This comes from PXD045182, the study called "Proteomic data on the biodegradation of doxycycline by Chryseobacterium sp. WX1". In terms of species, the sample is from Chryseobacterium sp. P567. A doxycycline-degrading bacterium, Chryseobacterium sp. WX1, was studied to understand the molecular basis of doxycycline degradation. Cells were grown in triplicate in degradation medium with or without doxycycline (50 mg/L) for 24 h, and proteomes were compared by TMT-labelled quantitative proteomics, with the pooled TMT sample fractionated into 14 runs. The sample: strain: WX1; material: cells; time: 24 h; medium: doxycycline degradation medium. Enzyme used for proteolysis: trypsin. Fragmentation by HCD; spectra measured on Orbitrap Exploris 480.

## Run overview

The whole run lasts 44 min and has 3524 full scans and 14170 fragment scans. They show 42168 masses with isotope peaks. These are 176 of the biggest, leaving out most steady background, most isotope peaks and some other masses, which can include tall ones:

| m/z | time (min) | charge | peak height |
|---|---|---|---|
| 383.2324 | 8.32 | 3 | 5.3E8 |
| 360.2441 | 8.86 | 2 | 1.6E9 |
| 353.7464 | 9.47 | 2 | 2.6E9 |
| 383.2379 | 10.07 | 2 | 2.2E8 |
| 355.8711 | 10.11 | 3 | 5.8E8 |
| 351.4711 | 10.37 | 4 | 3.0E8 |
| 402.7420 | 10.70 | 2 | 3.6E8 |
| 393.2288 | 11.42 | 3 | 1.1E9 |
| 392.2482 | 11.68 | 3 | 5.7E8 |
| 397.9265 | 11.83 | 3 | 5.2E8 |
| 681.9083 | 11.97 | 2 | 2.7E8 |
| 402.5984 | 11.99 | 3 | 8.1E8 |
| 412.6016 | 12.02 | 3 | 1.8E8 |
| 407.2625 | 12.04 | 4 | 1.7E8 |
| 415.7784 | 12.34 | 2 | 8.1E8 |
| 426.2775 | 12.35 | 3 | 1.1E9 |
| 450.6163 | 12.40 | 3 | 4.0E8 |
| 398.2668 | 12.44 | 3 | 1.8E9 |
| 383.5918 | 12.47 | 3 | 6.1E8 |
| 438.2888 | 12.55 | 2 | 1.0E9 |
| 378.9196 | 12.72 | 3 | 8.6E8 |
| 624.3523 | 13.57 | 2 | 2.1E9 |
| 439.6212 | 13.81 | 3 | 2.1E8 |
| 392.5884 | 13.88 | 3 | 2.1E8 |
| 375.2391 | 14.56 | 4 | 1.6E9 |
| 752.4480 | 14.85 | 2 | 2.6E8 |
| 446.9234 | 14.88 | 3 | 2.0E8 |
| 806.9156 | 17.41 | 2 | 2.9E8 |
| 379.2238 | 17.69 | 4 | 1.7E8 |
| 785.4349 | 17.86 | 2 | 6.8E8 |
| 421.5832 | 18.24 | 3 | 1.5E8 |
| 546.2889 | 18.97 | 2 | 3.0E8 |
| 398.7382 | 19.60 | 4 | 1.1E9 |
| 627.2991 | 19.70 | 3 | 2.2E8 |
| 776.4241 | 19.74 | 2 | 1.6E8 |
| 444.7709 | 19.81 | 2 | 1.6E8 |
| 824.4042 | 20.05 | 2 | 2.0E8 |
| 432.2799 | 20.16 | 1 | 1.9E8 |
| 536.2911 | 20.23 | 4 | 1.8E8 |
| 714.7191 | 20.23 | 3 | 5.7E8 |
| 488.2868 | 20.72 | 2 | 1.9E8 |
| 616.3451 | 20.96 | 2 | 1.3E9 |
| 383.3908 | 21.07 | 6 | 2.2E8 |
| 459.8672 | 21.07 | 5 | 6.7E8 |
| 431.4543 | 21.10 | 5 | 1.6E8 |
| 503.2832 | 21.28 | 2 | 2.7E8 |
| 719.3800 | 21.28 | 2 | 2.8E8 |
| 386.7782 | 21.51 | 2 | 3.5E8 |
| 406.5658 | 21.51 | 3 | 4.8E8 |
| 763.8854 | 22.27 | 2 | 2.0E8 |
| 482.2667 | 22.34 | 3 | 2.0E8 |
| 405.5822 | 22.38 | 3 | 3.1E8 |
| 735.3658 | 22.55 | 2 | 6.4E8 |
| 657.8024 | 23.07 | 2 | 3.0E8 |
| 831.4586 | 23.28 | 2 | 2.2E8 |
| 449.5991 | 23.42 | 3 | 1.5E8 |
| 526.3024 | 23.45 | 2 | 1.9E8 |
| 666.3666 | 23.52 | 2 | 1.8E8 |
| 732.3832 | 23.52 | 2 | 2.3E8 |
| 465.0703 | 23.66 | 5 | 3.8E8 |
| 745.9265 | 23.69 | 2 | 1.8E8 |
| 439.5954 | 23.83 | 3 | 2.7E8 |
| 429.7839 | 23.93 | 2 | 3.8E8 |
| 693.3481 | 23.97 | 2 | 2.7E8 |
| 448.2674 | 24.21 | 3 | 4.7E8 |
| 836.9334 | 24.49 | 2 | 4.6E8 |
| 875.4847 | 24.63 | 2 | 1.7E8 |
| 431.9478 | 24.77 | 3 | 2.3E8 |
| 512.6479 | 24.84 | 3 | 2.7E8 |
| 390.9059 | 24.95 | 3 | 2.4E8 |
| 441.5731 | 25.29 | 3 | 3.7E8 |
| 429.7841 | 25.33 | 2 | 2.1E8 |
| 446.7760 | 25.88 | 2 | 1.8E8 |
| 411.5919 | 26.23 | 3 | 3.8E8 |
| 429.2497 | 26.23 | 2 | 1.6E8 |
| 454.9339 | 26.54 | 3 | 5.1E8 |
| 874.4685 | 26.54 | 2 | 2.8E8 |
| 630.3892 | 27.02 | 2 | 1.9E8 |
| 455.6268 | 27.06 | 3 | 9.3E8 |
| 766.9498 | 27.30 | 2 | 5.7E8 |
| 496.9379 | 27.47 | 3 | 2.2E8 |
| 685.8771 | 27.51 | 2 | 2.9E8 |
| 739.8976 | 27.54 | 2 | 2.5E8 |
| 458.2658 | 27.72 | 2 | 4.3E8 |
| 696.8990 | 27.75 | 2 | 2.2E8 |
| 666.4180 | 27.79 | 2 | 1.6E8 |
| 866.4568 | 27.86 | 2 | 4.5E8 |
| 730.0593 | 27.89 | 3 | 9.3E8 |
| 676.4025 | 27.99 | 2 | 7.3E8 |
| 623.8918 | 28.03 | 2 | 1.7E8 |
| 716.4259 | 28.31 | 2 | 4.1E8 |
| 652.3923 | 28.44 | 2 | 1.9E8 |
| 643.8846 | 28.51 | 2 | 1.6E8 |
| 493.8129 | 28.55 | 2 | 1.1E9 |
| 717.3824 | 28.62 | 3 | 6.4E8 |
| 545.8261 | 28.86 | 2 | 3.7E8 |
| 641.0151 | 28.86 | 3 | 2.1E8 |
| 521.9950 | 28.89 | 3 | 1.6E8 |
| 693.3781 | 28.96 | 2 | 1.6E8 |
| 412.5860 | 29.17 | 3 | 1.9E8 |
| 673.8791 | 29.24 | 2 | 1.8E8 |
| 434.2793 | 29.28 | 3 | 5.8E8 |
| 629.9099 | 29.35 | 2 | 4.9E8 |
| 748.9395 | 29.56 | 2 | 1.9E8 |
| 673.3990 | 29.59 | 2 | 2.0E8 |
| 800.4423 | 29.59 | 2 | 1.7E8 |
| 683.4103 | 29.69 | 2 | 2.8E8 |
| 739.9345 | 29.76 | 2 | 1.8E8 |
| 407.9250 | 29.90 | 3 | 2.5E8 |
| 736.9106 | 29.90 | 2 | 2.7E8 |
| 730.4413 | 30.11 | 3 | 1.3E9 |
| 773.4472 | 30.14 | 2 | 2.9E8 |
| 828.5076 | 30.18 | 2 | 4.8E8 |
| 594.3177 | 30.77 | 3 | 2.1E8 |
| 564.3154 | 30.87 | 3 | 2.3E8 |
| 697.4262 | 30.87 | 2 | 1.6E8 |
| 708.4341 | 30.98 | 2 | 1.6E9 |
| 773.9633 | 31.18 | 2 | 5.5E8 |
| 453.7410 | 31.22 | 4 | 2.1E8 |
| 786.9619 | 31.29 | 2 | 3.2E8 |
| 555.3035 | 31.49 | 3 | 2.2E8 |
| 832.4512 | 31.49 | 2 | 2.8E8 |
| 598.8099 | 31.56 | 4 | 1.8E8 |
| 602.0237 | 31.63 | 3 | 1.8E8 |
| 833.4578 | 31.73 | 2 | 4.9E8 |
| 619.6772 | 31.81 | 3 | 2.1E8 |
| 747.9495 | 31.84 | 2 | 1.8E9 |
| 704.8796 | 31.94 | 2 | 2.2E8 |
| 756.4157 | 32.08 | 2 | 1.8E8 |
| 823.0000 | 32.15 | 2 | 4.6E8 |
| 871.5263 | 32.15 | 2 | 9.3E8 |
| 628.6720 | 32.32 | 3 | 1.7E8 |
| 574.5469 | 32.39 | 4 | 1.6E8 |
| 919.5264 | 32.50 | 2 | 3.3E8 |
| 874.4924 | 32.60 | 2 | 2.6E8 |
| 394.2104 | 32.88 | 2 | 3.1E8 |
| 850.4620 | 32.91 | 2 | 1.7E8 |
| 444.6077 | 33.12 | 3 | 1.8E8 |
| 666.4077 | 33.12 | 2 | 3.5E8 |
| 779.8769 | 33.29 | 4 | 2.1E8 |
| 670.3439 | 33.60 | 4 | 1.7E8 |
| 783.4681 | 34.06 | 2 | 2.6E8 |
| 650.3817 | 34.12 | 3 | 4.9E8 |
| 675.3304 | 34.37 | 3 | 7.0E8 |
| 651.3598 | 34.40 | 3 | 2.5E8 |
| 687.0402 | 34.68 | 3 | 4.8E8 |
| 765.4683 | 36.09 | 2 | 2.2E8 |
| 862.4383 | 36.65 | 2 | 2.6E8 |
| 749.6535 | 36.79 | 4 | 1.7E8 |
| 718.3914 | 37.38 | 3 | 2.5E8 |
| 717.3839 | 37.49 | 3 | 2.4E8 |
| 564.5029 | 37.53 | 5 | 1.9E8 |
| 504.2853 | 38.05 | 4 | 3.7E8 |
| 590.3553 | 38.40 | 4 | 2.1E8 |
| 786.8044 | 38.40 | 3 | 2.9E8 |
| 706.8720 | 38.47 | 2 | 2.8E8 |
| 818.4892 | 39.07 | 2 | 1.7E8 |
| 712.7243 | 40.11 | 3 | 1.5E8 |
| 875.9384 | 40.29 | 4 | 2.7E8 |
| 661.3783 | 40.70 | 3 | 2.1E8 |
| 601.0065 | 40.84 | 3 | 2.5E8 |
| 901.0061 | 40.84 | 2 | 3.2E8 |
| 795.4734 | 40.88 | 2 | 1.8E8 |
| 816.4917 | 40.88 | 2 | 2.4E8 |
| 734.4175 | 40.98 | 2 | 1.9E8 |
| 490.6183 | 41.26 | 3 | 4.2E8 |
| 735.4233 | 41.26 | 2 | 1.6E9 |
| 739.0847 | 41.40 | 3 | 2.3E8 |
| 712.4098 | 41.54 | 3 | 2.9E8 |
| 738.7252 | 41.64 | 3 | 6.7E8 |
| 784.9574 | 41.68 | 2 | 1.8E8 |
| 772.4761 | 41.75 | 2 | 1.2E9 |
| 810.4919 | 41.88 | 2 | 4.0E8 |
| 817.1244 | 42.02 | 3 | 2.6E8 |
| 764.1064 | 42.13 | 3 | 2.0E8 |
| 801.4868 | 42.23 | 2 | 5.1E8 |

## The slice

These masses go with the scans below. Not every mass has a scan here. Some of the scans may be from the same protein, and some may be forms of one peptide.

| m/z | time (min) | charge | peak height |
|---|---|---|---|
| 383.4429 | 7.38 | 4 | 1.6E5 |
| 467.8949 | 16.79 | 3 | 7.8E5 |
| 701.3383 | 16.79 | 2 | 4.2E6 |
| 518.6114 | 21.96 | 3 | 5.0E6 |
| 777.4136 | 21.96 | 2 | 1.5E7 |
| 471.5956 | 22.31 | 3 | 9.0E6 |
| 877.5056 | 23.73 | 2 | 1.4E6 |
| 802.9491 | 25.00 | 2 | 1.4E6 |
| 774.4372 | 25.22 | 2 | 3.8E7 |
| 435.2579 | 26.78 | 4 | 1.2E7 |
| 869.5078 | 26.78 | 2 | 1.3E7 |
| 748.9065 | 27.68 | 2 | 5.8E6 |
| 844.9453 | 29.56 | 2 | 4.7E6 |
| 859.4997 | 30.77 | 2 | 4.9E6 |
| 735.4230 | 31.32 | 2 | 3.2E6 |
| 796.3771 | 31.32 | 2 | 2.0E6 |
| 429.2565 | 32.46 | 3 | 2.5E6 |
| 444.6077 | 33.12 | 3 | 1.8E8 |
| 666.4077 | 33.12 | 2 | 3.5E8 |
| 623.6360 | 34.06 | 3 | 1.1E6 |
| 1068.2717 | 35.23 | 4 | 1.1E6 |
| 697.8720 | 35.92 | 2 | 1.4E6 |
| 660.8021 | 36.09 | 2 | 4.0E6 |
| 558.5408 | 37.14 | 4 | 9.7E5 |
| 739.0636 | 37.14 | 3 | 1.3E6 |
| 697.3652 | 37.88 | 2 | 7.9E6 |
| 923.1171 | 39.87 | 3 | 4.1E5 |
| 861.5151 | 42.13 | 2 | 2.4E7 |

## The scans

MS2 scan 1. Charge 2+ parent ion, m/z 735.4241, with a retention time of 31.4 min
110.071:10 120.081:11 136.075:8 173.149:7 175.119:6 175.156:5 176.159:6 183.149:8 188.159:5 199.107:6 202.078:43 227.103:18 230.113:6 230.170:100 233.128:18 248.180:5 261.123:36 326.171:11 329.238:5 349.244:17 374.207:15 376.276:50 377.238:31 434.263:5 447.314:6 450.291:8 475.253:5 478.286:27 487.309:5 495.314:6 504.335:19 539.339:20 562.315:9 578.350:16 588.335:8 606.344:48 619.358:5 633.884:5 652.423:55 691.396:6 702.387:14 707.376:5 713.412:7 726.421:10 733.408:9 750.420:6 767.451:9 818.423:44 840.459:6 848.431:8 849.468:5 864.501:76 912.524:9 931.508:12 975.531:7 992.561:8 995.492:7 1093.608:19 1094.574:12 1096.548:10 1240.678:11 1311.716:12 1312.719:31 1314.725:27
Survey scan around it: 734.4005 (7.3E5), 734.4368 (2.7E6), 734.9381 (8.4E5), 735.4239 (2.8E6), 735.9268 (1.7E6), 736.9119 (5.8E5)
Assigned peaks: y1 +K[TMT6plex] = 376.276 | y2 +Y = 539.339 | y3 +L = 652.423 | y4 +N[Deamidated] = 767.451 | y5 +P = 864.501 | y6 +Q = 992.561 | y7 +T = 1093.608 | b1 +[TMT6plex]-F = 377.238 | b2 +T = 478.286 | b3 +Q = 606.344 | b5 +PN[Deamidated] = 818.423 | b6 +L = 931.508 | b7 +Y = 1094.574 | y4-NH3 = 750.420 | y6-NH3 = 975.531 | b3-H2O = 588.335 | a1 = 349.244 | a2 = 450.291 | a3 = 578.350 | parent-H2O++ = 726.421 | int(TQ) = 230.113 | int(PN[Deamidated]L) = 326.171 | imm F = 120.081 | imm Y = 136.075 | intact tag = 230.170
Peptide matches:
1) [TMT6plex]-FTQPN[Deamidated]LYK[TMT6plex] - 99%
From: oxoglutarate dehydrogenase (succinyl-transferring) (EU348_07545, A0A411DKZ5, Chryseobacterium indologenes)

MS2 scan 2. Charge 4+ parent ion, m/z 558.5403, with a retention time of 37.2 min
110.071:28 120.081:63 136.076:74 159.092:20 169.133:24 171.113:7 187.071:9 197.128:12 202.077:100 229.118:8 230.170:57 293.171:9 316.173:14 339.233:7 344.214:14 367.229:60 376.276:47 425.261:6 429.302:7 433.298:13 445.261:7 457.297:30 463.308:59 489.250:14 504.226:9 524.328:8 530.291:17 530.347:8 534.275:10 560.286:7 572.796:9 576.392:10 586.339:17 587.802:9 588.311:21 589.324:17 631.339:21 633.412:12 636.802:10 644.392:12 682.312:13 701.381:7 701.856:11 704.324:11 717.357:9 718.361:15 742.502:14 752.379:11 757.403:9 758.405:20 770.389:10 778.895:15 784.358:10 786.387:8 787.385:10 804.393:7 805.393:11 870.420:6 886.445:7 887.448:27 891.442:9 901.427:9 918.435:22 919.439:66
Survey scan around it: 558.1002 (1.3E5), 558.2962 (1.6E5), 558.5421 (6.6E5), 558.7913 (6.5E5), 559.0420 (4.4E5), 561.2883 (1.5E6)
Assigned peaks: y1 +K[TMT6plex] = 376.276 | y2 +S = 463.308 | y3 +L = 576.392 | y4 +G = 633.412 | y8++ = 587.802 | y10++ +LD = 701.856 | y11++ +T = 752.379 | b1 +[TMT6plex]-H = 367.229 | b2 +Y = 530.291 | b3 +T = 631.339 | b3++ = 316.173 | y9-NH3++ = 636.802 | b14-H2O++ = 919.439 | a1 = 339.233 | int(GL) = 171.113 | int(LD) = 229.118 | imm H = 110.071 | imm F = 120.081 | imm Y = 136.076 | intact tag = 230.170
Peptide matches:
1) [TMT6plex]-HYTPTLDIENFGLSK[TMT6plex] + a calcium ion in place of two protons (+37.947 Da) (site open) - 90%
From: oxoglutarate dehydrogenase (succinyl-transferring) (EU348_07545, A0A411DKZ5, Chryseobacterium indologenes)

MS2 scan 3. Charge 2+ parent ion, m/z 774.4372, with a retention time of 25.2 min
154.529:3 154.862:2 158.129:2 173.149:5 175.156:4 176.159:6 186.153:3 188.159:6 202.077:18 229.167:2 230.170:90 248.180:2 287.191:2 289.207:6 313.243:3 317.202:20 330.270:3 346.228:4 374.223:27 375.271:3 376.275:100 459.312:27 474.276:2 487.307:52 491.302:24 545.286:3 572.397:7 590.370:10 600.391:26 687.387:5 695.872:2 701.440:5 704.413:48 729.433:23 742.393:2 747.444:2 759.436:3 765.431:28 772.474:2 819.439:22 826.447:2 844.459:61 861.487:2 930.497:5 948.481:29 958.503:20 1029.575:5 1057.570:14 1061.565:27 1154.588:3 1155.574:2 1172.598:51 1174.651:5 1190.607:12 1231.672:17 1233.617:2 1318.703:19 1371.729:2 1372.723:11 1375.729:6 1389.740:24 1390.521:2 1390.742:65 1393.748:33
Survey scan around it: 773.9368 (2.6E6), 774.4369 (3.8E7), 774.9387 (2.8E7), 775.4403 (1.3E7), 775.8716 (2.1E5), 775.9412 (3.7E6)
Assigned peaks: y1 +K[TMT6plex] = 376.275 | y2 +D = 491.302 | y3 +V = 590.370 | y4 +N = 704.413 | y5 +D = 819.439 | y6 +E = 948.481 | y7 +I = 1061.565 | y8 +I = 1174.651 | y9 +G = 1231.672 | b1 +[TMT6plex]-S = 317.202 | b2 +G = 374.223 | b3 +I = 487.307 | b4 +I = 600.391 | b5 +E = 729.433 | b6 +D = 844.459 | b7 +N = 958.503 | b8 +V = 1057.570 | b9 +D = 1172.598 | y2-NH3 = 474.276 | y4-NH3 = 687.387 | b6-H2O = 826.447 | b9-H2O = 1154.588 | b9-NH3 = 1155.574 | a1 = 289.207 | a2 = 346.228 | a3 = 459.312 | a4 = 572.397 | a5 = 701.440 | a8 = 1029.575 | parent-H2O++ = 765.431 | intact tag = 230.170
Peptide matches:
1) [TMT6plex]-SGIIEDNVDK[TMT6plex] - 99%
From: 3-oxoacyl-[acyl-carrier-protein] synthase 2 (fabF, A0A411DI30, Chryseobacterium indologenes)

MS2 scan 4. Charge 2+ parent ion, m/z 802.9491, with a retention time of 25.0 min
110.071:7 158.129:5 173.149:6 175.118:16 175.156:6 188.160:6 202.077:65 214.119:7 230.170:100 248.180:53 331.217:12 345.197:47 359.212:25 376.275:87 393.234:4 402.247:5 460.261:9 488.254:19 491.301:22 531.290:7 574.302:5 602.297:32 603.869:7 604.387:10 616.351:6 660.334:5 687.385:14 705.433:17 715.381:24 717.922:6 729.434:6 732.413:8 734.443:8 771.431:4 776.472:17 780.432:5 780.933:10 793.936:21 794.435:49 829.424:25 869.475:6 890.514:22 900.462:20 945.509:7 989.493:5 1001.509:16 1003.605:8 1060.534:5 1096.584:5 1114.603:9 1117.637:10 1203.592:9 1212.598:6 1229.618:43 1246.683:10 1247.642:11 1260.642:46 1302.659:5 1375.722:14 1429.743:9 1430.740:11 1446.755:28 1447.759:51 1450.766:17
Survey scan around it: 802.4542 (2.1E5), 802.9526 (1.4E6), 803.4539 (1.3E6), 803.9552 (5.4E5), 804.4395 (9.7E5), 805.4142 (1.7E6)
Assigned peaks: y1 +K[TMT6plex] = 376.275 | y2 +D = 491.301 | y3 +I = 604.387 | y4 +T = 705.433 | y5 +A = 776.472 | y6 +N = 890.514 | y7 +L = 1003.605 | y8 +N = 1117.637 | y9 +E = 1246.683 | b1 +[TMT6plex]-E = 359.212 | b2 +E = 488.254 | b3 +N = 602.297 | b4 +L = 715.381 | b5 +N = 829.424 | b6 +A = 900.462 | b7 +T = 1001.509 | b8 +I = 1114.603 | b9 +D = 1229.618 | b8-H2O = 1096.584 | b9-NH3 = 1212.598 | a1 = 331.217 | a2 = 460.261 | a3 = 574.302 | a4 = 687.385 | parent-H2O++ = 793.936 | parent-NH3++ = 794.435 | intact tag = 230.170
Peptide matches:
1) [TMT6plex]-EENLNATIDK[TMT6plex] - 99%
From: ABC transporter ATP-binding protein (EU348_06500, A0A411DKQ8, Chryseobacterium indologenes)

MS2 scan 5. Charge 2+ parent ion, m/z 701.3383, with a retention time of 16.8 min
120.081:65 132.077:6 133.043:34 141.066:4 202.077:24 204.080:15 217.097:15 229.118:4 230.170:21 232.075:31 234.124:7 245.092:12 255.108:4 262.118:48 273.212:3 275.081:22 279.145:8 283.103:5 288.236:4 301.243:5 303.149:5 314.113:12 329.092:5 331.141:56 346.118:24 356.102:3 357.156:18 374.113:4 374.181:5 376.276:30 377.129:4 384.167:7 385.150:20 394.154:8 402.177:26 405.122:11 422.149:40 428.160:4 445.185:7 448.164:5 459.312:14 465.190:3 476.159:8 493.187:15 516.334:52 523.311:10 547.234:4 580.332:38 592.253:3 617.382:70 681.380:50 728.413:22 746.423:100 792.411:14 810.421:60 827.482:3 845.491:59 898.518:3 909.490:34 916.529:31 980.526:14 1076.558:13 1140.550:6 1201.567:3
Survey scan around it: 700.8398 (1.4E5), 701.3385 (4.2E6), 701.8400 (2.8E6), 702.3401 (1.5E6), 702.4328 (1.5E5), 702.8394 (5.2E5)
Assigned peaks: y1 +K[TMT6plex] = 376.276 | y2 +M[Oxidation] = 523.311 | y3 +G = 580.332 | y4 +T = 681.380 | y5 +E = 810.421 | y6 +V = 909.490 | y7 +A = 980.526 | y8 +C[Carbamidomethyl] = 1140.550 | b2 +FN = 262.118 | b3 +C[Carbamidomethyl] = 422.149 | b4 +A = 493.187 | b5 +V = 592.253 | y2-CH4SO = 459.312 | y3-CH4SO = 516.334 | y4-CH4SO = 617.382 | y5-CH4SO = 746.423 | y5-H2O = 792.411 | y6-CH4SO = 845.491 | y7-CH4SO = 916.529 | y8-CH4SO = 1076.558 | b2-NH3 = 245.092 | b3-NH3 = 405.122 | b4-NH3 = 476.159 | a2 = 234.124 | a3 = 394.154 | a4 = 465.190 | int(C[Carbamidomethyl]AV) = 331.141 | int(NC[Carbamidomethyl]A) = 346.118 | int(NC[Carbamidomethyl]AV) = 445.185 | imm F = 120.081 | imm C(cam) = 133.043 | intact tag = 230.170
Peptide matches:
1) FNC[Carbamidomethyl]AVETGM[Oxidation]K[TMT6plex] - 99%
From: oxoglutarate dehydrogenase (succinyl-transferring) (EU348_07545, A0A411DKZ5, Chryseobacterium indologenes)

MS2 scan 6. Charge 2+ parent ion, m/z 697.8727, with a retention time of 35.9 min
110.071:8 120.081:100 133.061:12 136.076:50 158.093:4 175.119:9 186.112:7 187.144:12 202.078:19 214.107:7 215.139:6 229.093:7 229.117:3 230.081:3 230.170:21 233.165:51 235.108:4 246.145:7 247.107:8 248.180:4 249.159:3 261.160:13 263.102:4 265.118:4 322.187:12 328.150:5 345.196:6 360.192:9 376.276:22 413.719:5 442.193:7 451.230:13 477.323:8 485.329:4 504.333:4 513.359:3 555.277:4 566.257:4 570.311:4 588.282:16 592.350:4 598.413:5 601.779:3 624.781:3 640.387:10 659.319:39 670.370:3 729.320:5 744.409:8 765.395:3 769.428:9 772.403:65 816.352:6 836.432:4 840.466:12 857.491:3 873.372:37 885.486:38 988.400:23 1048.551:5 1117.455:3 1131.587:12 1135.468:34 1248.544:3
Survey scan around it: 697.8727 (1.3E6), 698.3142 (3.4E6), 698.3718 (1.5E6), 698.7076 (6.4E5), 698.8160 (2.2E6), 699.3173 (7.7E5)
Assigned peaks: y1 +N = 133.061 | y2 +L = 246.145 | b1 +[TMT6plex]-D = 345.196 | b3 +QD = 588.282 | b4 +A = 659.319 | b5 +I = 772.403 | b6 +L = 885.486 | b7 +Y = 1048.551 | y2-NH3 = 229.117 | b8-H2O = 1131.587 | a5 = 744.409 | a6 = 857.491 | imm Y = 136.076 | intact tag = 230.170
Peptide matches:
1) [TMT6plex]-DQDAILYTLN - 99%
From: TlpA family protein disulfide reductase (EU348_20220, A0A411DSN1, Chryseobacterium indologenes)

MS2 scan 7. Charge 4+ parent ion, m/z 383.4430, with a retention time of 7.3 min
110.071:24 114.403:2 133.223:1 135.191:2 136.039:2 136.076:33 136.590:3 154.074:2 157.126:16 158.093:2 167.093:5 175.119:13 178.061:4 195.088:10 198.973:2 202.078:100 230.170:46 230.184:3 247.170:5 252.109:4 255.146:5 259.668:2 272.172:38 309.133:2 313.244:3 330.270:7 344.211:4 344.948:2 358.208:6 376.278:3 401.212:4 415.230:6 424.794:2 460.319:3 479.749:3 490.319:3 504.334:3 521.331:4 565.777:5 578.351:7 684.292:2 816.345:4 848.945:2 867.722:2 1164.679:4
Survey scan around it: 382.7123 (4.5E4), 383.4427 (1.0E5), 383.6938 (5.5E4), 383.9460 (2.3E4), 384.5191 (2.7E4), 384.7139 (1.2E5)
Assigned peaks: y1 +R = 175.119 | y2 +P = 272.172 | y2++ = 136.590 | y3 +E = 401.212 | y7 = 816.345 | b2 +K[TMT6plex]Y = 521.331 | b3 +G = 578.351 | b4++ +H = 358.208 | b5++ +N = 415.230 | b6++ +E = 479.749 | b8++ +GD = 565.777 | y1-NH3 = 158.093 | y2-NH3 = 255.146 | y6-H2O = 684.292 | a1 = 330.270 | int(GH-CO) = 167.093 | int(GH) = 195.088 | int(HN) = 252.109 | int(GHN) = 309.133 | imm H = 110.071 | imm Y = 136.076 | intact tag = 230.170
Peptide matches:
1) K[TMT6plex]YGHNEGDEPR - 50%
2) [TMT6plex]-KYGHNEGDEPR - 45%
The site of the modification is ambiguous.
From: oxoglutarate dehydrogenase (succinyl-transferring) (EU348_07545, A0A411DKZ5, Chryseobacterium indologenes)

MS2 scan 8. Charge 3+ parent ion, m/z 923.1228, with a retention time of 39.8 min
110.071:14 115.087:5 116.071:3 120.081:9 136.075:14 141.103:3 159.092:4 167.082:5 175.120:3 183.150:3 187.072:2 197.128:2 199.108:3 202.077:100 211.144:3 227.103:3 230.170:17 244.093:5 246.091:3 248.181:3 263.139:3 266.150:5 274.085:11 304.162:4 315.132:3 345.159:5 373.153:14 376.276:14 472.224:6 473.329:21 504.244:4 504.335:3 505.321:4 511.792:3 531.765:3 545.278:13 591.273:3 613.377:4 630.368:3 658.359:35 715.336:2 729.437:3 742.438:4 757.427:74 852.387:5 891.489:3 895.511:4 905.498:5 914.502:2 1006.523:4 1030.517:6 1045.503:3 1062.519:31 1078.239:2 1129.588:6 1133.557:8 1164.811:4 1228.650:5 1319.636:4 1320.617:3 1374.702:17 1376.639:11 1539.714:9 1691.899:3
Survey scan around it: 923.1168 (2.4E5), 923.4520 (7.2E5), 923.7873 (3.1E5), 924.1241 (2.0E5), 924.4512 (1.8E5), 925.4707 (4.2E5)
Assigned peaks: y1 +R = 175.120 | y2 +E = 304.162 | y4 +AE = 504.244 | y5 +S = 591.273 | y7 +NF = 852.387 | y9 +PL = 1062.519 | y9++ = 531.765 | y10 +A = 1133.557 | y12 +GE = 1319.636 | y13 +G = 1376.639 | y14 +Y = 1539.714 | b3 +[TMT6plex]-DAE = 545.278 | b4 +L = 658.359 | b5 +V = 757.427 | b7 +P[Oxidation]C[Carbamidomethyl] = 1030.517 | b8 +V = 1129.588 | b9 +V = 1228.650 | y9-NH3 = 1045.503 | a4 = 630.368 | a5 = 729.437 | int(PL-CO) = 183.150 | int(GE) = 187.072 | int(PL) = 211.144 | int(GGE) = 244.093 | int(P[Oxidation]C[Carbamidomethyl]-CO) = 246.091 | int(VY) = 263.139 | int(P[Oxidation]C[Carbamidomethyl]) = 274.085 | int(GGEA) = 315.132 | int(VP[Oxidation]C[Carbamidomethyl]) = 373.153 | int(VP[Oxidation]C[Carbamidomethyl]V) = 472.224 | imm F = 120.081 | imm Y = 136.075 | intact tag = 230.170
Peptide matches:
1) [TMT6plex]-DAELVP[Oxidation]C[Carbamidomethyl]VVYGGEAPLNFSAEER - 90%
From: Large ribosomal subunit protein bL25 (rplY, A0A1Z3W7D0, Chryseobacterium indologenes)

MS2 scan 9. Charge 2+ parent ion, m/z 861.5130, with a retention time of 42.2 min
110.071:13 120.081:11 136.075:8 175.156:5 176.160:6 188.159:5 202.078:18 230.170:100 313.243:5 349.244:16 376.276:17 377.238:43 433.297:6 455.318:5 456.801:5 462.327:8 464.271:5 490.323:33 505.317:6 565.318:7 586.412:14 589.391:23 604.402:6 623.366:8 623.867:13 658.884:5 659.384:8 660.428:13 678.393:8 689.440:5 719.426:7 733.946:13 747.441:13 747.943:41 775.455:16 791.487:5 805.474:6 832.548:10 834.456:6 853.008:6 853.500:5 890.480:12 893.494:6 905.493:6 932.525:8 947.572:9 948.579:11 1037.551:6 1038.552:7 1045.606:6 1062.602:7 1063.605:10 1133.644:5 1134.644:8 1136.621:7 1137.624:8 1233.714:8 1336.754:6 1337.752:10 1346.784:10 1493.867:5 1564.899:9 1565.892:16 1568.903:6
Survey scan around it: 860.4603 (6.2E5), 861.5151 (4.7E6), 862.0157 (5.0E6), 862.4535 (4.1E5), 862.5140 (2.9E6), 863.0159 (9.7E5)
Assigned peaks: y3 +K[TMT6plex]PL = 586.412 | y5 +FV = 832.548 | y6 +D = 947.572 | y7 +N[Deamidated] = 1062.602 | y8 +A = 1133.644 | b1 +[TMT6plex]-F = 377.238 | b2 +I = 490.323 | b3 +V = 589.391 | b4 +A = 660.428 | b5 +N[Deamidated] = 775.455 | b6 +D = 890.480 | b7 +F = 1037.551 | b8 +V = 1136.621 | b9 +K[TMT6plex] = 1493.867 | b9++ = 747.441 | a1 = 349.244 | a2 = 462.327 | parent-NH3++ = 853.008 | int(FVK[TMT6plex]) = 604.402 | int(DFVK[TMT6plex]) = 719.426 | imm F = 120.081 | intact tag = 230.170 | y6 13C = 948.579 | b7 13C = 1038.552 | b8 13C = 1137.624
Peptide matches:
1) [TMT6plex]-FIVAN[Deamidated]DFVK[TMT6plex]PL - 99%
From: Large ribosomal subunit protein uL16 (rplP, A0A411DNG4, Chryseobacterium indologenes)

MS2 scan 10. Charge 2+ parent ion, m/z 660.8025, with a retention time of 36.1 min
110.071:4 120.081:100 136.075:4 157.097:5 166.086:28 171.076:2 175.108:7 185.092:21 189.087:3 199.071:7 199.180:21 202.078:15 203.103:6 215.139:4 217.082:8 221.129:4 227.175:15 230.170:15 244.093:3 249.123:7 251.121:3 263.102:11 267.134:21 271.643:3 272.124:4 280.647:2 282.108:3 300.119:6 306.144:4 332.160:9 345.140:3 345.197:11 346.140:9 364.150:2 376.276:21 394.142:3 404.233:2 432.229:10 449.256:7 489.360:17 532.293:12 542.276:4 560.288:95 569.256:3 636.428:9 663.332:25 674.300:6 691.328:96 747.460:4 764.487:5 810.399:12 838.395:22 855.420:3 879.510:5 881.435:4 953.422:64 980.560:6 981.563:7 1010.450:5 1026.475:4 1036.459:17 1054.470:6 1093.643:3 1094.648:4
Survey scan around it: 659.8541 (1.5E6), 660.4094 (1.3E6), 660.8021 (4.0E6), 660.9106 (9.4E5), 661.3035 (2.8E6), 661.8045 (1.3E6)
Assigned peaks: y1 +F = 166.086 | y2 +T = 267.134 | b1 +[TMT6plex]-D = 345.197 | b2 +S = 432.229 | b3 +Q = 560.288 | b4 +M = 691.328 | b5 +F = 838.395 | b6 +D = 953.422 | b7 +T = 1054.470 | y2-H2O = 249.123 | b3-H2O = 542.276 | b4-NH3 = 674.300 | b7-H2O = 1036.459 | a2 = 404.233 | a3 = 532.293 | a4 = 663.332 | a5 = 810.399 | a7 = 1026.475 | int(TT-CO) = 175.108 | int(TT-H2O) = 185.092 | int(DT-CO) = 189.087 | int(DT-H2O) = 199.071 | int(TT) = 203.103 | int(DT) = 217.082 | int(FD) = 263.102 | int(FDT-H2O) = 346.140 | int(FDT) = 364.150 | int(MFD) = 394.142 | imm F = 120.081 | intact tag = 230.170
Peptide matches:
1) [TMT6plex]-DSQMFDTTF - 99%
From: Beta-ketoadipyl-CoA thiolase (pcaF, A0A411DSJ6, Chryseobacterium indologenes)

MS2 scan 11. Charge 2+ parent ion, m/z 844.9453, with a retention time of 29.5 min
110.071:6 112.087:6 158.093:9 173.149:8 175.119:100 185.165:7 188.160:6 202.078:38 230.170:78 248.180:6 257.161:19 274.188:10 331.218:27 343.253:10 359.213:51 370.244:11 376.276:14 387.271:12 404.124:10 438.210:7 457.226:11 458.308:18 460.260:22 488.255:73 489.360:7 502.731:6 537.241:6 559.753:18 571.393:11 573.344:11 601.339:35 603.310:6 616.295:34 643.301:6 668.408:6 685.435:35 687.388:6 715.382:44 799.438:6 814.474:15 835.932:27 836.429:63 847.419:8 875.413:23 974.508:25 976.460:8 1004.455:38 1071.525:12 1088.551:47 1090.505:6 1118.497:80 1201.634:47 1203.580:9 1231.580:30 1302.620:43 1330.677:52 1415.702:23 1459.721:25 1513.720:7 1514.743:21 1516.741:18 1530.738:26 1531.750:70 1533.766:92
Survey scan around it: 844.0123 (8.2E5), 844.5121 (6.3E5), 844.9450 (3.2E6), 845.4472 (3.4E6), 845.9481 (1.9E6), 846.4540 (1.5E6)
Assigned peaks: y1 +R = 175.119 | y2 +V = 274.188 | y3 +L = 387.271 | y4 +A = 458.308 | y5 +I = 571.393 | y6 +N = 685.435 | y7 +E = 814.474 | y8 +C[Carbamidomethyl] = 974.508 | y9 +N = 1088.551 | y10 +L = 1201.634 | y11 +E = 1330.677 | b1 +[TMT6plex]-E = 359.213 | b2 +E = 488.255 | b3 +L = 601.339 | b4 +N = 715.382 | b5 +C[Carbamidomethyl] = 875.413 | b6 +E = 1004.455 | b7 +N = 1118.497 | b8 +I = 1231.580 | b9 +A = 1302.620 | b10 +L = 1415.702 | y1-NH3 = 158.093 | y2-NH3 = 257.161 | y3-NH3 = 370.244 | y6-NH3 = 668.408 | y9-NH3 = 1071.525 | a1 = 331.218 | a2 = 460.260 | a3 = 573.344 | a4 = 687.388 | a5 = 847.419 | a6 = 976.460 | a7 = 1090.505 | a8 = 1203.580 | parent-H2O++ = 835.932 | parent-NH3++ = 836.429 | int(NC[Carbamidomethyl]E) = 404.124 | imm R-NH3 = 112.087 | intact tag = 230.170
Peptide matches:
1) [TMT6plex]-EELNC[Carbamidomethyl]ENIALVR - 99%
From: oxoglutarate dehydrogenase (succinyl-transferring) (EU348_07545, A0A411DKZ5, Chryseobacterium indologenes)

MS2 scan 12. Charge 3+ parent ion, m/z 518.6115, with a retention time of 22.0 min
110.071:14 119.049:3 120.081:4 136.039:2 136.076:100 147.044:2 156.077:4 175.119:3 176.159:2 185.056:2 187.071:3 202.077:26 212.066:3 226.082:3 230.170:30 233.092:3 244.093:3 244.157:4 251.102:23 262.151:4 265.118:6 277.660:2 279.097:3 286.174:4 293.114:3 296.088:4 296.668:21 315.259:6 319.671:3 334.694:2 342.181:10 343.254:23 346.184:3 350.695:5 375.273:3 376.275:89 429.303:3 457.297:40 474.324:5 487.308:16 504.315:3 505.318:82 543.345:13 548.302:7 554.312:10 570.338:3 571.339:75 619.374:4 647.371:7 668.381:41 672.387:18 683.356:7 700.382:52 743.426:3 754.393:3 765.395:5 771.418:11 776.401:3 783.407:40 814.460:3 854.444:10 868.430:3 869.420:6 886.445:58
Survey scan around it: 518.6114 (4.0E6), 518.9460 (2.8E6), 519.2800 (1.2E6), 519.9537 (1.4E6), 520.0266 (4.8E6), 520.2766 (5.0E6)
Assigned peaks: y1 +K[TMT6plex] = 376.275 | y2 +E = 505.318 | y3 +Y = 668.381 | y3++ = 334.694 | y4 +D = 783.407 | y5 +A = 854.444 | b1 +[TMT6plex]-L = 343.254 | b2 +N = 457.297 | b3 +N = 571.339 | b4 +E = 700.382 | b5 +A = 771.418 | b6 +D = 886.445 | y2-H2O = 487.308 | y2-H2O++ = 244.157 | y4-H2O = 765.395 | b3-NH3 = 554.312 | b4-NH3 = 683.356 | b5-NH3 = 754.393 | b6-H2O = 868.430 | b6-NH3 = 869.420 | a1 = 315.259 | a2 = 429.303 | a3 = 543.345 | a4 = 672.387 | a5 = 743.426 | int(AD) = 187.071 | int(NE-H2O) = 226.082 | int(NE) = 244.093 | int(DY-CO) = 251.102 | int(YE-CO) = 265.118 | int(DY) = 279.097 | int(YE) = 293.114 | imm Y = 136.076 | intact tag = 230.170
Peptide matches:
1) [TMT6plex]-LNNEADYEK[TMT6plex] - 99%
From: ABC transporter ATP-binding protein (EU348_06500, A0A411DKQ8, Chryseobacterium indologenes)

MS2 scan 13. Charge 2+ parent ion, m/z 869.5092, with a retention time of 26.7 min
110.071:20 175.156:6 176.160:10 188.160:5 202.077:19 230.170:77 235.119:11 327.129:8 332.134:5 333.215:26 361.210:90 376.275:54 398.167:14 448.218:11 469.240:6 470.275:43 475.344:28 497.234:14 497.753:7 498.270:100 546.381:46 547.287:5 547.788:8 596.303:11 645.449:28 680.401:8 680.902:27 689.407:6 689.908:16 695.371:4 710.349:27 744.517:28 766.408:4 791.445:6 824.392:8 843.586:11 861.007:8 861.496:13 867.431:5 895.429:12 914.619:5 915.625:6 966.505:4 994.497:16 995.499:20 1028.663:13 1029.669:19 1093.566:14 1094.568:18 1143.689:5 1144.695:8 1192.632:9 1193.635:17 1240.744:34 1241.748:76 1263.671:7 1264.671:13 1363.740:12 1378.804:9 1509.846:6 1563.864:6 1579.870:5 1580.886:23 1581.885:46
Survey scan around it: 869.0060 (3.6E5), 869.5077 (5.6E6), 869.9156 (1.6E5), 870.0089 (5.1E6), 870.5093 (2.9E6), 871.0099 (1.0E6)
Assigned peaks: y1 +K[TMT6plex] = 376.275 | y2 +V = 475.344 | y3 +A = 546.381 | y4 +V = 645.449 | y5 +V = 744.517 | y6 +V = 843.586 | y7 +A = 914.619 | y8 +N = 1028.663 | y9 +D = 1143.689 | y10 +P = 1240.744 | y11++ +H = 689.407 | b1 +[TMT6plex]-M = 361.210 | b2 +H = 498.270 | b4 +PD = 710.349 | b5 +N = 824.392 | b6 +A = 895.429 | b6++ = 448.218 | b7 +V = 994.497 | b7++ = 497.753 | b8 +V = 1093.566 | b8++ = 547.287 | b9 +V = 1192.632 | b10 +A = 1263.671 | y11-H2O++ = 680.401 | a1 = 333.215 | a2 = 470.275 | a6 = 867.431 | a7 = 966.505 | int(HP) = 235.119 | int(PDN) = 327.129 | int(PDNA) = 398.167 | int(PDNAV) = 497.234 | int(PDNAVV) = 596.303 | imm H = 110.071 | intact tag = 230.170 | b8 13C = 1094.568
Peptide matches:
1) [TMT6plex]-MHPDNAVVVAVK[TMT6plex] - 99%
From: Large ribosomal subunit protein bL25 (rplY, A0A1Z3W7D0, Chryseobacterium indologenes)

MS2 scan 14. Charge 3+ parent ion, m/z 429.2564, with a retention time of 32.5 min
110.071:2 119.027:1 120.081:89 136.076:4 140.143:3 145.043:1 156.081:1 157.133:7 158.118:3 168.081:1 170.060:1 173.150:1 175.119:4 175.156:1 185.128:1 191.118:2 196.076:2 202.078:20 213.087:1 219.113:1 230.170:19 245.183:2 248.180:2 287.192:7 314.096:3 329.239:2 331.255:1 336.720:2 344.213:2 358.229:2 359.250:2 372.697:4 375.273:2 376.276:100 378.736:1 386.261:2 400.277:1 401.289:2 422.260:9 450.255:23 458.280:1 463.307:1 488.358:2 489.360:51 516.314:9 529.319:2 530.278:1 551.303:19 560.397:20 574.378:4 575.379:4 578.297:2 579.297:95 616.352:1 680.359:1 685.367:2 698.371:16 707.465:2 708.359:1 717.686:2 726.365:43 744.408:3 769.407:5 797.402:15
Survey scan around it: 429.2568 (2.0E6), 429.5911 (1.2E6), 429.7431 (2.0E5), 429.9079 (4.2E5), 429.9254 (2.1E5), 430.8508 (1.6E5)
Assigned peaks: y1 +K[TMT6plex] = 376.276 | y2 +I = 489.360 | y2++ = 245.183 | y3 +A = 560.397 | y4 +F = 707.465 | b1 +[TMT6plex]-G = 287.192 | b2 +Y = 450.255 | b3 +E = 579.297 | b4 +F = 726.365 | b5 +A = 797.402 | y1-NH3 = 359.250 | b4-H2O = 708.359 | a2 = 422.260 | a3 = 551.303 | a4 = 698.371 | a5 = 769.407 | int(AI-CO) = 157.133 | int(AI) = 185.128 | int(FA-CO) = 191.118 | int(FA) = 219.113 | imm F = 120.081 | imm Y = 136.076 | intact tag = 230.170
Peptide matches:
1) [TMT6plex]-GYEFAIK[TMT6plex] - 90%
From: DUF2236 domain-containing protein (EU348_06405, A0A411DKE6, Chryseobacterium indologenes)

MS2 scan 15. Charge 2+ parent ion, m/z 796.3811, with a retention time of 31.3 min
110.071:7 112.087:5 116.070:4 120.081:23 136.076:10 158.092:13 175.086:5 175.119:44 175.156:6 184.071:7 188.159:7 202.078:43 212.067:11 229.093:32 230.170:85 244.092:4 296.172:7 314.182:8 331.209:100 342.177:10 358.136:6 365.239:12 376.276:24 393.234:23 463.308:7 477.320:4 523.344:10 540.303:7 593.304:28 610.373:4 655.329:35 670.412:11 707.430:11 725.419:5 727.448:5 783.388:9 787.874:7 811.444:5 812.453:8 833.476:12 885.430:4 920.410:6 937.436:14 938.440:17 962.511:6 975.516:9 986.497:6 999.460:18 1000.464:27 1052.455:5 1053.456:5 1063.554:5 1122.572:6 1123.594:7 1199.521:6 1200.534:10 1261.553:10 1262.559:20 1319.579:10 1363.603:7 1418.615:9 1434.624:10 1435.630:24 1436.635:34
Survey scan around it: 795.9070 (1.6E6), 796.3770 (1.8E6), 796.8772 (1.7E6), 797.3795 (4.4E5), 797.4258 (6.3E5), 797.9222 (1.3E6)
Assigned peaks: y1 +R = 175.119 | y3 +GV = 331.209 | y5 +FD = 593.304 | y8 +QTD = 937.436 | y9 +D = 1052.455 | y10 +F = 1199.521 | b1 +[TMT6plex]-Y = 393.234 | b2 +F = 540.303 | b3 +D = 655.329 | b4 +Q = 783.388 | b6 +TD = 999.460 | b8 +FD = 1261.553 | y1-NH3 = 158.092 | y3-NH3 = 314.182 | y8-NH3 = 920.410 | a1 = 365.239 | parent-NH3++ = 787.874 | int(DQ) = 244.092 | imm R-NH3 = 112.087 | imm F = 120.081 | imm Y = 136.076 | intact tag = 230.170 | y8 13C = 938.440 | y9 13C = 1053.456
Peptide matches:
1) [TMT6plex]-YFDQTDFDGVR - 99%
From: Alpha-amylase (EU348_01395, A0A411DHQ8, Chryseobacterium indologenes)

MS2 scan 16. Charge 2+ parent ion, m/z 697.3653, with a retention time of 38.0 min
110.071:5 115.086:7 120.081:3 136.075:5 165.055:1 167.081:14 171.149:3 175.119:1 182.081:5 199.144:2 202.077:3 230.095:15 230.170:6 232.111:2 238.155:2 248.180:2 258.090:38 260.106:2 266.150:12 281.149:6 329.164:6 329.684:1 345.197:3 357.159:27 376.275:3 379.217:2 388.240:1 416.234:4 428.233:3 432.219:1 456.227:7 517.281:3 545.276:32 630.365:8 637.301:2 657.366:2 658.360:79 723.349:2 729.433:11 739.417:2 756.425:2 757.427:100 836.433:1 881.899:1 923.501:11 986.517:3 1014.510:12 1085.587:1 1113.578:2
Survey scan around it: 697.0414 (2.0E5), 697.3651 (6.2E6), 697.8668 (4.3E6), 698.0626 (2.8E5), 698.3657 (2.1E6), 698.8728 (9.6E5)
Against scan 8, the neutral mass is about 1373.63 Da lighter. Recurring here: scan 8's b3, b4 and b5.
Assigned peaks: y1 +Y = 182.081 | y2 +V = 281.149 | y5 +PC[Carbamidomethyl]V = 637.301 | b1 +[TMT6plex]-D = 345.197 | b2 +A = 416.234 | b3 +E = 545.276 | b4 +L = 658.360 | b5 +V = 757.427 | b7 +PC[Carbamidomethyl] = 1014.510 | b8 +V = 1113.578 | b5-H2O = 739.417 | a2 = 388.240 | a3 = 517.281 | a4 = 630.365 | a5 = 729.433 | a7 = 986.517 | a8 = 1085.587 | int(VV-CO) = 171.149 | int(VV) = 199.144 | int(PC[Carbamidomethyl]-CO) = 230.095 | int(C[Carbamidomethyl]V-CO) = 232.111 | int(PC[Carbamidomethyl]) = 258.090 | int(C[Carbamidomethyl]V) = 260.106 | int(VPC[Carbamidomethyl]) = 357.159 | int(VPC[Carbamidomethyl]V) = 456.227 | imm Y = 136.075 | intact tag = 230.170
Peptide matches:
1) [TMT6plex]-DAELVPC[Carbamidomethyl]VVY - 99%
From: Large ribosomal subunit protein bL25 (rplY, A0A1Z3W7D0, Chryseobacterium indologenes)

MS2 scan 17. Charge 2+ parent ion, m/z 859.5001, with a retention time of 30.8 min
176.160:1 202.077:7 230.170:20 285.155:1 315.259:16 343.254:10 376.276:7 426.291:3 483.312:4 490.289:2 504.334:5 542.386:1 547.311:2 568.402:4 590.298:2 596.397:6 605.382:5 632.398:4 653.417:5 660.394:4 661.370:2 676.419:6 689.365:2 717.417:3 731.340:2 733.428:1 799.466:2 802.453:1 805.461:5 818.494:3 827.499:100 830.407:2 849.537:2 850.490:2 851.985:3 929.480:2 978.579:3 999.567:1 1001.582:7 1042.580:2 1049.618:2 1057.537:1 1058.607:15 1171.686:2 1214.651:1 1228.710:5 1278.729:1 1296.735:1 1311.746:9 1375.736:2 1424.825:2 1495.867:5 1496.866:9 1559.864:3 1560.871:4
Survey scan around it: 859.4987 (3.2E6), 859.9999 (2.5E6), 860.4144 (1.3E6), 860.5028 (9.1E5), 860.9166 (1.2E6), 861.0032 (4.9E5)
Assigned peaks: y1 +K[TMT6plex] = 376.276 | y2 +Q = 504.334 | y3 +T = 605.382 | y4 +A = 676.419 | y5 +E = 805.461 | y7 +PV = 1001.582 | y8 +G = 1058.607 | y9 +I = 1171.686 | y10 +G = 1228.710 | y11 +M[Oxidation] = 1375.736 | b1 +[TMT6plex]-I = 343.254 | b2 +M[Oxidation] = 490.289 | b3 +G = 547.311 | b4 +I = 660.394 | b5 +G = 717.417 | b8 +PVE = 1042.580 | y11-CH4SO = 1311.746 | b2-CH4SO = 426.291 | b3-CH4SO = 483.312 | b4-CH4SO = 596.397 | b5-CH4SO = 653.417 | b7-CH4SO = 849.537 | b8-CH4SO = 978.579 | b9-CH4SO = 1049.618 | b11-CH4SO = 1278.729 | a1 = 315.259 | a4 = 632.398 | parent-CH4SO++ = 827.499 | parent-H2O++ = 850.490 | intact tag = 230.170
Peptide matches:
1) [TMT6plex]-IM[Oxidation]GIGPVEATQK[TMT6plex] - 99%
From: Beta-ketoadipyl-CoA thiolase (pcaF, A0A411DSJ6, Chryseobacterium indologenes)

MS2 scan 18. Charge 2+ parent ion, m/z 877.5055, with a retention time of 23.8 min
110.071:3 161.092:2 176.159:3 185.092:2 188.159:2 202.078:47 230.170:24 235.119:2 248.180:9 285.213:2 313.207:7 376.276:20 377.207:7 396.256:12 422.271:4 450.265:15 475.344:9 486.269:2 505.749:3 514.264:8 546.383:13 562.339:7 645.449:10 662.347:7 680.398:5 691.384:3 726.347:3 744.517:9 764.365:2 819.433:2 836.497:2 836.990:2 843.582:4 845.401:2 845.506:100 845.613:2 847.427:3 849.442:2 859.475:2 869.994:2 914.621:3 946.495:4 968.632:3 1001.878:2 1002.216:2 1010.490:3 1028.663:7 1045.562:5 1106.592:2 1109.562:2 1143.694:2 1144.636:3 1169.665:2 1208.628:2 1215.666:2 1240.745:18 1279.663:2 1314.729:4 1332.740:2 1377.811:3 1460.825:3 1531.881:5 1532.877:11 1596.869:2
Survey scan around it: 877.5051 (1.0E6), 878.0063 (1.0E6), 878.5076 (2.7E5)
Against scan 13, the neutral mass is about 15.99 Da heavier. The peaks in common include scan 13's y3, y4, y5, y6, y7, y8, y9 and y10. Shifted by that mass, divided by the ion's charge: that scan's b1 to 377.207, b2 to 514.264, b4 to 726.347, b7 to 1010.490, b7++ to 505.749.
Assigned peaks: y1 +K[TMT6plex] = 376.276 | y2 +V = 475.344 | y3 +A = 546.383 | y4 +V = 645.449 | y5 +V = 744.517 | y6 +V = 843.582 | y7 +A = 914.621 | y8 +N = 1028.663 | y9 +D = 1143.694 | y10 +P = 1240.745 | y11 +H = 1377.811 | b1 +[TMT6plex]-M[Oxidation] = 377.207 | b2 +H = 514.264 | b4 +PD = 726.347 | b7 +NAV = 1010.490 | b7++ = 505.749 | b8 +V = 1109.562 | b9 +V = 1208.628 | b10 +A = 1279.663 | y11-H2O++ = 680.398 | b2-CH4SO = 450.265 | b4-CH4SO = 662.347 | b6-CH4SO = 847.427 | b7-CH4SO = 946.495 | b8-CH4SO = 1045.562 | b9-CH4SO = 1144.636 | b10-CH4SO = 1215.666 | b11-CH4SO = 1314.729 | a2 = 486.269 | parent-CH4SO++ = 845.506 | imm H = 110.071 | intact tag = 230.170
Peptide matches:
1) [TMT6plex]-M[Oxidation]HPDNAVVVAVK[TMT6plex] - 99%
From: Large ribosomal subunit protein bL25 (rplY, A0A1Z3W7D0, Chryseobacterium indologenes)

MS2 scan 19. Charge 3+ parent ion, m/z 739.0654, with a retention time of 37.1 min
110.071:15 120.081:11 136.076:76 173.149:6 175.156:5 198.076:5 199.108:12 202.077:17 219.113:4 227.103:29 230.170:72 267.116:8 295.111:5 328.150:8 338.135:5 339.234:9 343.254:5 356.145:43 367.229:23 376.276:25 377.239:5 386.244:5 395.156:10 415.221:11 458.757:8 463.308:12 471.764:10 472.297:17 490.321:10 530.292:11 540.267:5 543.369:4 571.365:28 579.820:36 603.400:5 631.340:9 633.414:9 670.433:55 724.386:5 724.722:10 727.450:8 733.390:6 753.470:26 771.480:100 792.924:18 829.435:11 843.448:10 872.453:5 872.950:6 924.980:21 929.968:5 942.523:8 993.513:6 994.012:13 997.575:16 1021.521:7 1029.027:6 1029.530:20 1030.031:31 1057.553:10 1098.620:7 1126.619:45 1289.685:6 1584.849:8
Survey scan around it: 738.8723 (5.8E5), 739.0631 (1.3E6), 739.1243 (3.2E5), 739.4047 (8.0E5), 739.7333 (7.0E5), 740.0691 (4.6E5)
Relative to scan 2, the neutral mass is about 15.96 Da lighter. Shared peaks include that scan's b1, b2, b3, y1, y2 and y4. Moved by the same mass, divided by the ion's charge: that scan's y8++ to 579.820.
Assigned peaks: y1 +K[TMT6plex] = 376.276 | y2 +S = 463.308 | y4 +GL = 633.414 | y8++ = 579.820 | y12 = 1584.849 | y12++ = 792.924 | y13++ +T = 843.448 | y14++ +Y = 924.980 | b1 +[TMT6plex]-H = 367.229 | b2 +Y = 530.292 | b3 +T = 631.340 | b5 +PT = 829.435 | b5++ = 415.221 | b6 +L = 942.523 | b6++ = 471.764 | b7 +D = 1057.553 | a1 = 339.234 | parent-NH3+++ = 733.390 | imm H = 110.071 | imm F = 120.081 | imm Y = 136.076 | intact tag = 230.170
Peptide matches:
1) [TMT6plex]-HYTPTLDIENFGLSK[TMT6plex] with a sodium ion in place of a proton (+21.982 Da) (unlocalised) - 90%
From: oxoglutarate dehydrogenase (succinyl-transferring) (EU348_07545, A0A411DKZ5, Chryseobacterium indologenes)

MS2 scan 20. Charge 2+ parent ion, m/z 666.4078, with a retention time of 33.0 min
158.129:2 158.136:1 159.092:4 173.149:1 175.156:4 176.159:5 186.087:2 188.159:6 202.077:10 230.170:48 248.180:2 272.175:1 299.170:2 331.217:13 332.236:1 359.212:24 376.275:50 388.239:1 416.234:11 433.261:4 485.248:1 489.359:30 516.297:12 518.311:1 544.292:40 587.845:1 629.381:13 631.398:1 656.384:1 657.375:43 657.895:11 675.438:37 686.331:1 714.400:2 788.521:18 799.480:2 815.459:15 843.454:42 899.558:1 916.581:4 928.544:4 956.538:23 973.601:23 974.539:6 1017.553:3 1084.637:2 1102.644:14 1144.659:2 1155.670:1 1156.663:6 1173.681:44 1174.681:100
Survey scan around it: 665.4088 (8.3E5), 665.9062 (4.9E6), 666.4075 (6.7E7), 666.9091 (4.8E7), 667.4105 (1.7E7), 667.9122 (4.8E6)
Assigned peaks: y1 +K[TMT6plex] = 376.275 | y2 +I = 489.359 | y3 +W = 675.438 | y4 +L = 788.521 | y5 +Q = 916.581 | y6 +G = 973.601 | b1 +[TMT6plex]-E = 359.212 | b2 +G = 416.234 | b3 +Q = 544.292 | b4 +L = 657.375 | b5 +W = 843.454 | b6 +I = 956.538 | y5-NH3 = 899.558 | a1 = 331.217 | a2 = 388.239 | a3 = 516.297 | a4 = 629.381 | a5 = 815.459 | a6 = 928.544 | parent-NH3++ = 657.895 | int(GQ) = 186.087 | int(GQL) = 299.170 | int(GQLW) = 485.248 | imm W = 159.092 | intact tag = 230.170
Peptide matches:
1) [TMT6plex]-EGQLWIK[TMT6plex] - 99%
From: Large ribosomal subunit protein uL16 (rplP, A0A411DNG4, Chryseobacterium indologenes)

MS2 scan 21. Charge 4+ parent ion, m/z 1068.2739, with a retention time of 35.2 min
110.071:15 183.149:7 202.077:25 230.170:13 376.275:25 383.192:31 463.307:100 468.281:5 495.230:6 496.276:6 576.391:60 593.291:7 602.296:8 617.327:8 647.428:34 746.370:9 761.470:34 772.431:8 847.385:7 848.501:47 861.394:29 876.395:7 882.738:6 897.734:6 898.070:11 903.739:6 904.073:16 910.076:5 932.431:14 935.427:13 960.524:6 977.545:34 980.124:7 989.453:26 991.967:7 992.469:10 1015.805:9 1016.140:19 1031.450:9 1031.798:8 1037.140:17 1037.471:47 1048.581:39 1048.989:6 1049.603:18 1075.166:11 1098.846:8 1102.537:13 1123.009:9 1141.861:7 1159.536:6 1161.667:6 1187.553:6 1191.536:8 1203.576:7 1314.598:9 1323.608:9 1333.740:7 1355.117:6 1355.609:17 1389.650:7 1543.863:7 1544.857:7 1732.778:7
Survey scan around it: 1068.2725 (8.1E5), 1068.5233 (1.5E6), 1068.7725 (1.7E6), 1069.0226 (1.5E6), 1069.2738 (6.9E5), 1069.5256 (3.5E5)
Assigned peaks: y1 +K[TMT6plex] = 376.275 | y2 +S = 463.307 | y3 +I = 576.391 | y4 +A = 647.428 | y5 +N = 761.470 | y6 +S = 848.501 | y7 +E = 977.545 | y8 +A = 1048.581 | y9 +I = 1161.667 | y13 = 1543.863 | y13++ = 772.431 | b3 +[TMT6plex]-NC[Carbamidomethyl]L = 617.327 | b4 +E = 746.370 | b5 +D = 861.394 | b6 +A = 932.431 | b7 +G = 989.453 | b8 +L = 1102.537 | b9 +T = 1203.576 | b11 +AD = 1389.650 | b14 +EVD = 1732.778 | b15++ +H = 935.427 | b16++ +I = 991.967 | b17++ +N = 1048.989 | b27+++ = 1037.140 | y7-NH3 = 960.524 | b23-H2O++ = 1355.117 | b23-NH3++ = 1355.609 | int(PLGD) = 383.192 | int(PLGDI) = 496.276 | imm H = 110.071 | intact tag = 230.170 | b16++ 13C = 992.469 | b27+++ 13C = 1037.471 | y13 13C = 1544.857
Peptide matches:
1) [TMT6plex]-NC[Carbamidomethyl]LEDAGLTADEVDHINM[Oxidation]HGTSTPLGDIAESNAISK[TMT6plex] - 99%
From: 3-oxoacyl-[acyl-carrier-protein] synthase 2 (fabF, A0A411DI30, Chryseobacterium indologenes)

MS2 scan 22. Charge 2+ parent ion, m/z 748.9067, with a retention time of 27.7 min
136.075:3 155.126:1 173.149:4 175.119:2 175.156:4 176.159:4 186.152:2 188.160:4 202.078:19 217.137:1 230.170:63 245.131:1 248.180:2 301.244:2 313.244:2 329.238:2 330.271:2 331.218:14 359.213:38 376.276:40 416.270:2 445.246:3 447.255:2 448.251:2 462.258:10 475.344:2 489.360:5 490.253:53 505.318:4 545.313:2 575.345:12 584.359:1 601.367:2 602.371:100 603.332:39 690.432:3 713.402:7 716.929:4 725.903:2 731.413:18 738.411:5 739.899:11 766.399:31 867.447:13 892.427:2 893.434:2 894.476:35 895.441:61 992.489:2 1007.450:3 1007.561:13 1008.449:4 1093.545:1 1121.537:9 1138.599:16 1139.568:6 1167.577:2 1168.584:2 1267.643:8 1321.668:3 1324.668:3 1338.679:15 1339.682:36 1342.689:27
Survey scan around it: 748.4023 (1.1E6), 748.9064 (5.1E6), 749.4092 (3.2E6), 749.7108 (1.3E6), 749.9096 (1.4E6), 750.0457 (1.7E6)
Assigned peaks: y1 +K[TMT6plex] = 376.276 | y2 +I = 489.360 | y8 = 1167.577 | b1 +[TMT6plex]-V = 329.238 | b2 +S = 416.270 | b3 +E = 545.313 | b6 +MTD = 892.427 | b7 +D = 1007.450 | a1 = 301.244 | parent-NH3++ = 739.899 | intact tag = 230.170 | b6 13C = 893.434 | b7 13C = 1008.449 | y8 13C = 1168.584
Peptide matches:
1) [TMT6plex]-VSEMTDDIK[TMT6plex] via the M+1 peak - 50%
From: DUF445 domain-containing protein (EG352_15970, A0AAD0Z1K6, Chryseobacterium indologenes), if the peptide is right

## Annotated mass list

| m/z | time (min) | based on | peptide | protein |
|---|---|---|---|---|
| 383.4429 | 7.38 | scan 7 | K[TMT6plex]YGHNEGDEPR (site uncertain) | oxoglutarate dehydrogenase (succinyl-transferring) (A0A411DKZ5) |
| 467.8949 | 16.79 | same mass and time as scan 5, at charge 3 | FNC[Carbamidomethyl]AVETGM[Oxidation]K[TMT6plex] | oxoglutarate dehydrogenase (succinyl-transferring) (A0A411DKZ5) |
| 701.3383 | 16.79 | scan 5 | FNC[Carbamidomethyl]AVETGM[Oxidation]K[TMT6plex] | oxoglutarate dehydrogenase (succinyl-transferring) (A0A411DKZ5) |
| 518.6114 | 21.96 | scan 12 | [TMT6plex]-LNNEADYEK[TMT6plex] | ABC transporter ATP-binding protein (A0A411DKQ8) |
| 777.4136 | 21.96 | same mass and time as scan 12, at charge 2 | [TMT6plex]-LNNEADYEK[TMT6plex] | ABC transporter ATP-binding protein (A0A411DKQ8) |
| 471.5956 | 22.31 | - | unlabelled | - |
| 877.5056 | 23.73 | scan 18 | [TMT6plex]-M[Oxidation]HPDNAVVVAVK[TMT6plex] | rplY |
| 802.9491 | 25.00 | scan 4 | [TMT6plex]-EENLNATIDK[TMT6plex] | ABC transporter ATP-binding protein (A0A411DKQ8) |
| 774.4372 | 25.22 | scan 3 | [TMT6plex]-SGIIEDNVDK[TMT6plex] | fabF |
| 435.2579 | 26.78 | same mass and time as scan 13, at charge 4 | [TMT6plex]-MHPDNAVVVAVK[TMT6plex] | rplY |
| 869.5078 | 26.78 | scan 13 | [TMT6plex]-MHPDNAVVVAVK[TMT6plex] | rplY |
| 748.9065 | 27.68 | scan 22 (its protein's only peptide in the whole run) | [TMT6plex]-VSEMTDDIK[TMT6plex] via the M+1 peak (uncertain) | DUF445 domain-containing protein (A0AAD0Z1K6), if the peptide is right (rests on one peptide) |
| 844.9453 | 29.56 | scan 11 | [TMT6plex]-EELNC[Carbamidomethyl]ENIALVR | oxoglutarate dehydrogenase (succinyl-transferring) (A0A411DKZ5) |
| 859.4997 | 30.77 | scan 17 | [TMT6plex]-IM[Oxidation]GIGPVEATQK[TMT6plex] | pcaF |
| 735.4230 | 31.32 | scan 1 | [TMT6plex]-FTQPN[Deamidated]LYK[TMT6plex] | oxoglutarate dehydrogenase (succinyl-transferring) (A0A411DKZ5) |
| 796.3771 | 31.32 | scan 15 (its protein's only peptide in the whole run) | [TMT6plex]-YFDQTDFDGVR | Alpha-amylase (A0A411DHQ8) (rests on one peptide) |
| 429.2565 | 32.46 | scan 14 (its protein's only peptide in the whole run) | [TMT6plex]-GYEFAIK[TMT6plex] | DUF2236 domain-containing protein (A0A411DKE6) (rests on one peptide) |
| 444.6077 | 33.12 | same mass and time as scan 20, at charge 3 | [TMT6plex]-EGQLWIK[TMT6plex] | rplP |
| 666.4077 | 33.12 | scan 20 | [TMT6plex]-EGQLWIK[TMT6plex] | rplP |
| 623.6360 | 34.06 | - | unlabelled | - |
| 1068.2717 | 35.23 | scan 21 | [TMT6plex]-NC[Carbamidomethyl]LEDAGLTADEVDHINM[Oxidation]HGTSTPLGDIAESNAISK[TMT6plex] | fabF |
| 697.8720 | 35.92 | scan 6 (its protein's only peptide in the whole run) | [TMT6plex]-DQDAILYTLN | TlpA family protein disulfide reductase (A0A411DSN1) (rests on one peptide) |
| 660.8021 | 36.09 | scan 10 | [TMT6plex]-DSQMFDTTF | pcaF |
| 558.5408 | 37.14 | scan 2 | [TMT6plex]-HYTPTLDIENFGLSK[TMT6plex] with a calcium ion in place of two protons (+37.947 Da) (unlocalised) | oxoglutarate dehydrogenase (succinyl-transferring) (A0A411DKZ5) |
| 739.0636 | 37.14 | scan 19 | [TMT6plex]-HYTPTLDIENFGLSK[TMT6plex], carrying a sodium ion in place of a proton (+21.982 Da) at an undetermined site | oxoglutarate dehydrogenase (succinyl-transferring) (A0A411DKZ5) |
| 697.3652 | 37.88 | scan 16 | [TMT6plex]-DAELVPC[Carbamidomethyl]VVY | rplY |
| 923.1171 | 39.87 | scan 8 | [TMT6plex]-DAELVP[Oxidation]C[Carbamidomethyl]VVYGGEAPLNFSAEER | rplY |
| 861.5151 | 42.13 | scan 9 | [TMT6plex]-FIVAN[Deamidated]DFVK[TMT6plex]PL | rplP |

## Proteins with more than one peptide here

- Scans 1, 2, 5, 7, 11 and 19: 5 peptides of oxoglutarate dehydrogenase (succinyl-transferring) (EU348_07545, A0A411DKZ5, Chryseobacterium indologenes). These scans cover residues 114-128, 135-144, 455-473 and 833-844 of its 938 residues.
- Scans 3 and 21: 2 peptides of 3-oxoacyl-[acyl-carrier-protein] synthase 2 (fabF, A0A411DI30, Chryseobacterium indologenes). These scans cover residues 89-98 and 286-321 of its 414 residues.
- Scans 4 and 12: 2 peptides of ABC transporter ATP-binding protein (EU348_06500, A0A411DKQ8, Chryseobacterium indologenes). These scans cover residues 248-257 and 593-601 of its 630 residues.
- Scans 8, 13, 16 and 18: 3 peptides of Large ribosomal subunit protein bL25 (rplY, A0A1Z3W7D0, Chryseobacterium indologenes). These scans cover residues 24-46 and 166-177 of its 217 residues.
- Scans 9 and 20: 2 peptides of Large ribosomal subunit protein uL16 (rplP, A0A411DNG4, Chryseobacterium indologenes). These scans cover residues 61-67 and 131-141 of its 141 residues.
- Scans 10 and 17: 2 peptides of Beta-ketoadipyl-CoA thiolase (pcaF, A0A411DSJ6, Chryseobacterium indologenes). These scans cover residues 137-145 and 294-305 of its 401 residues.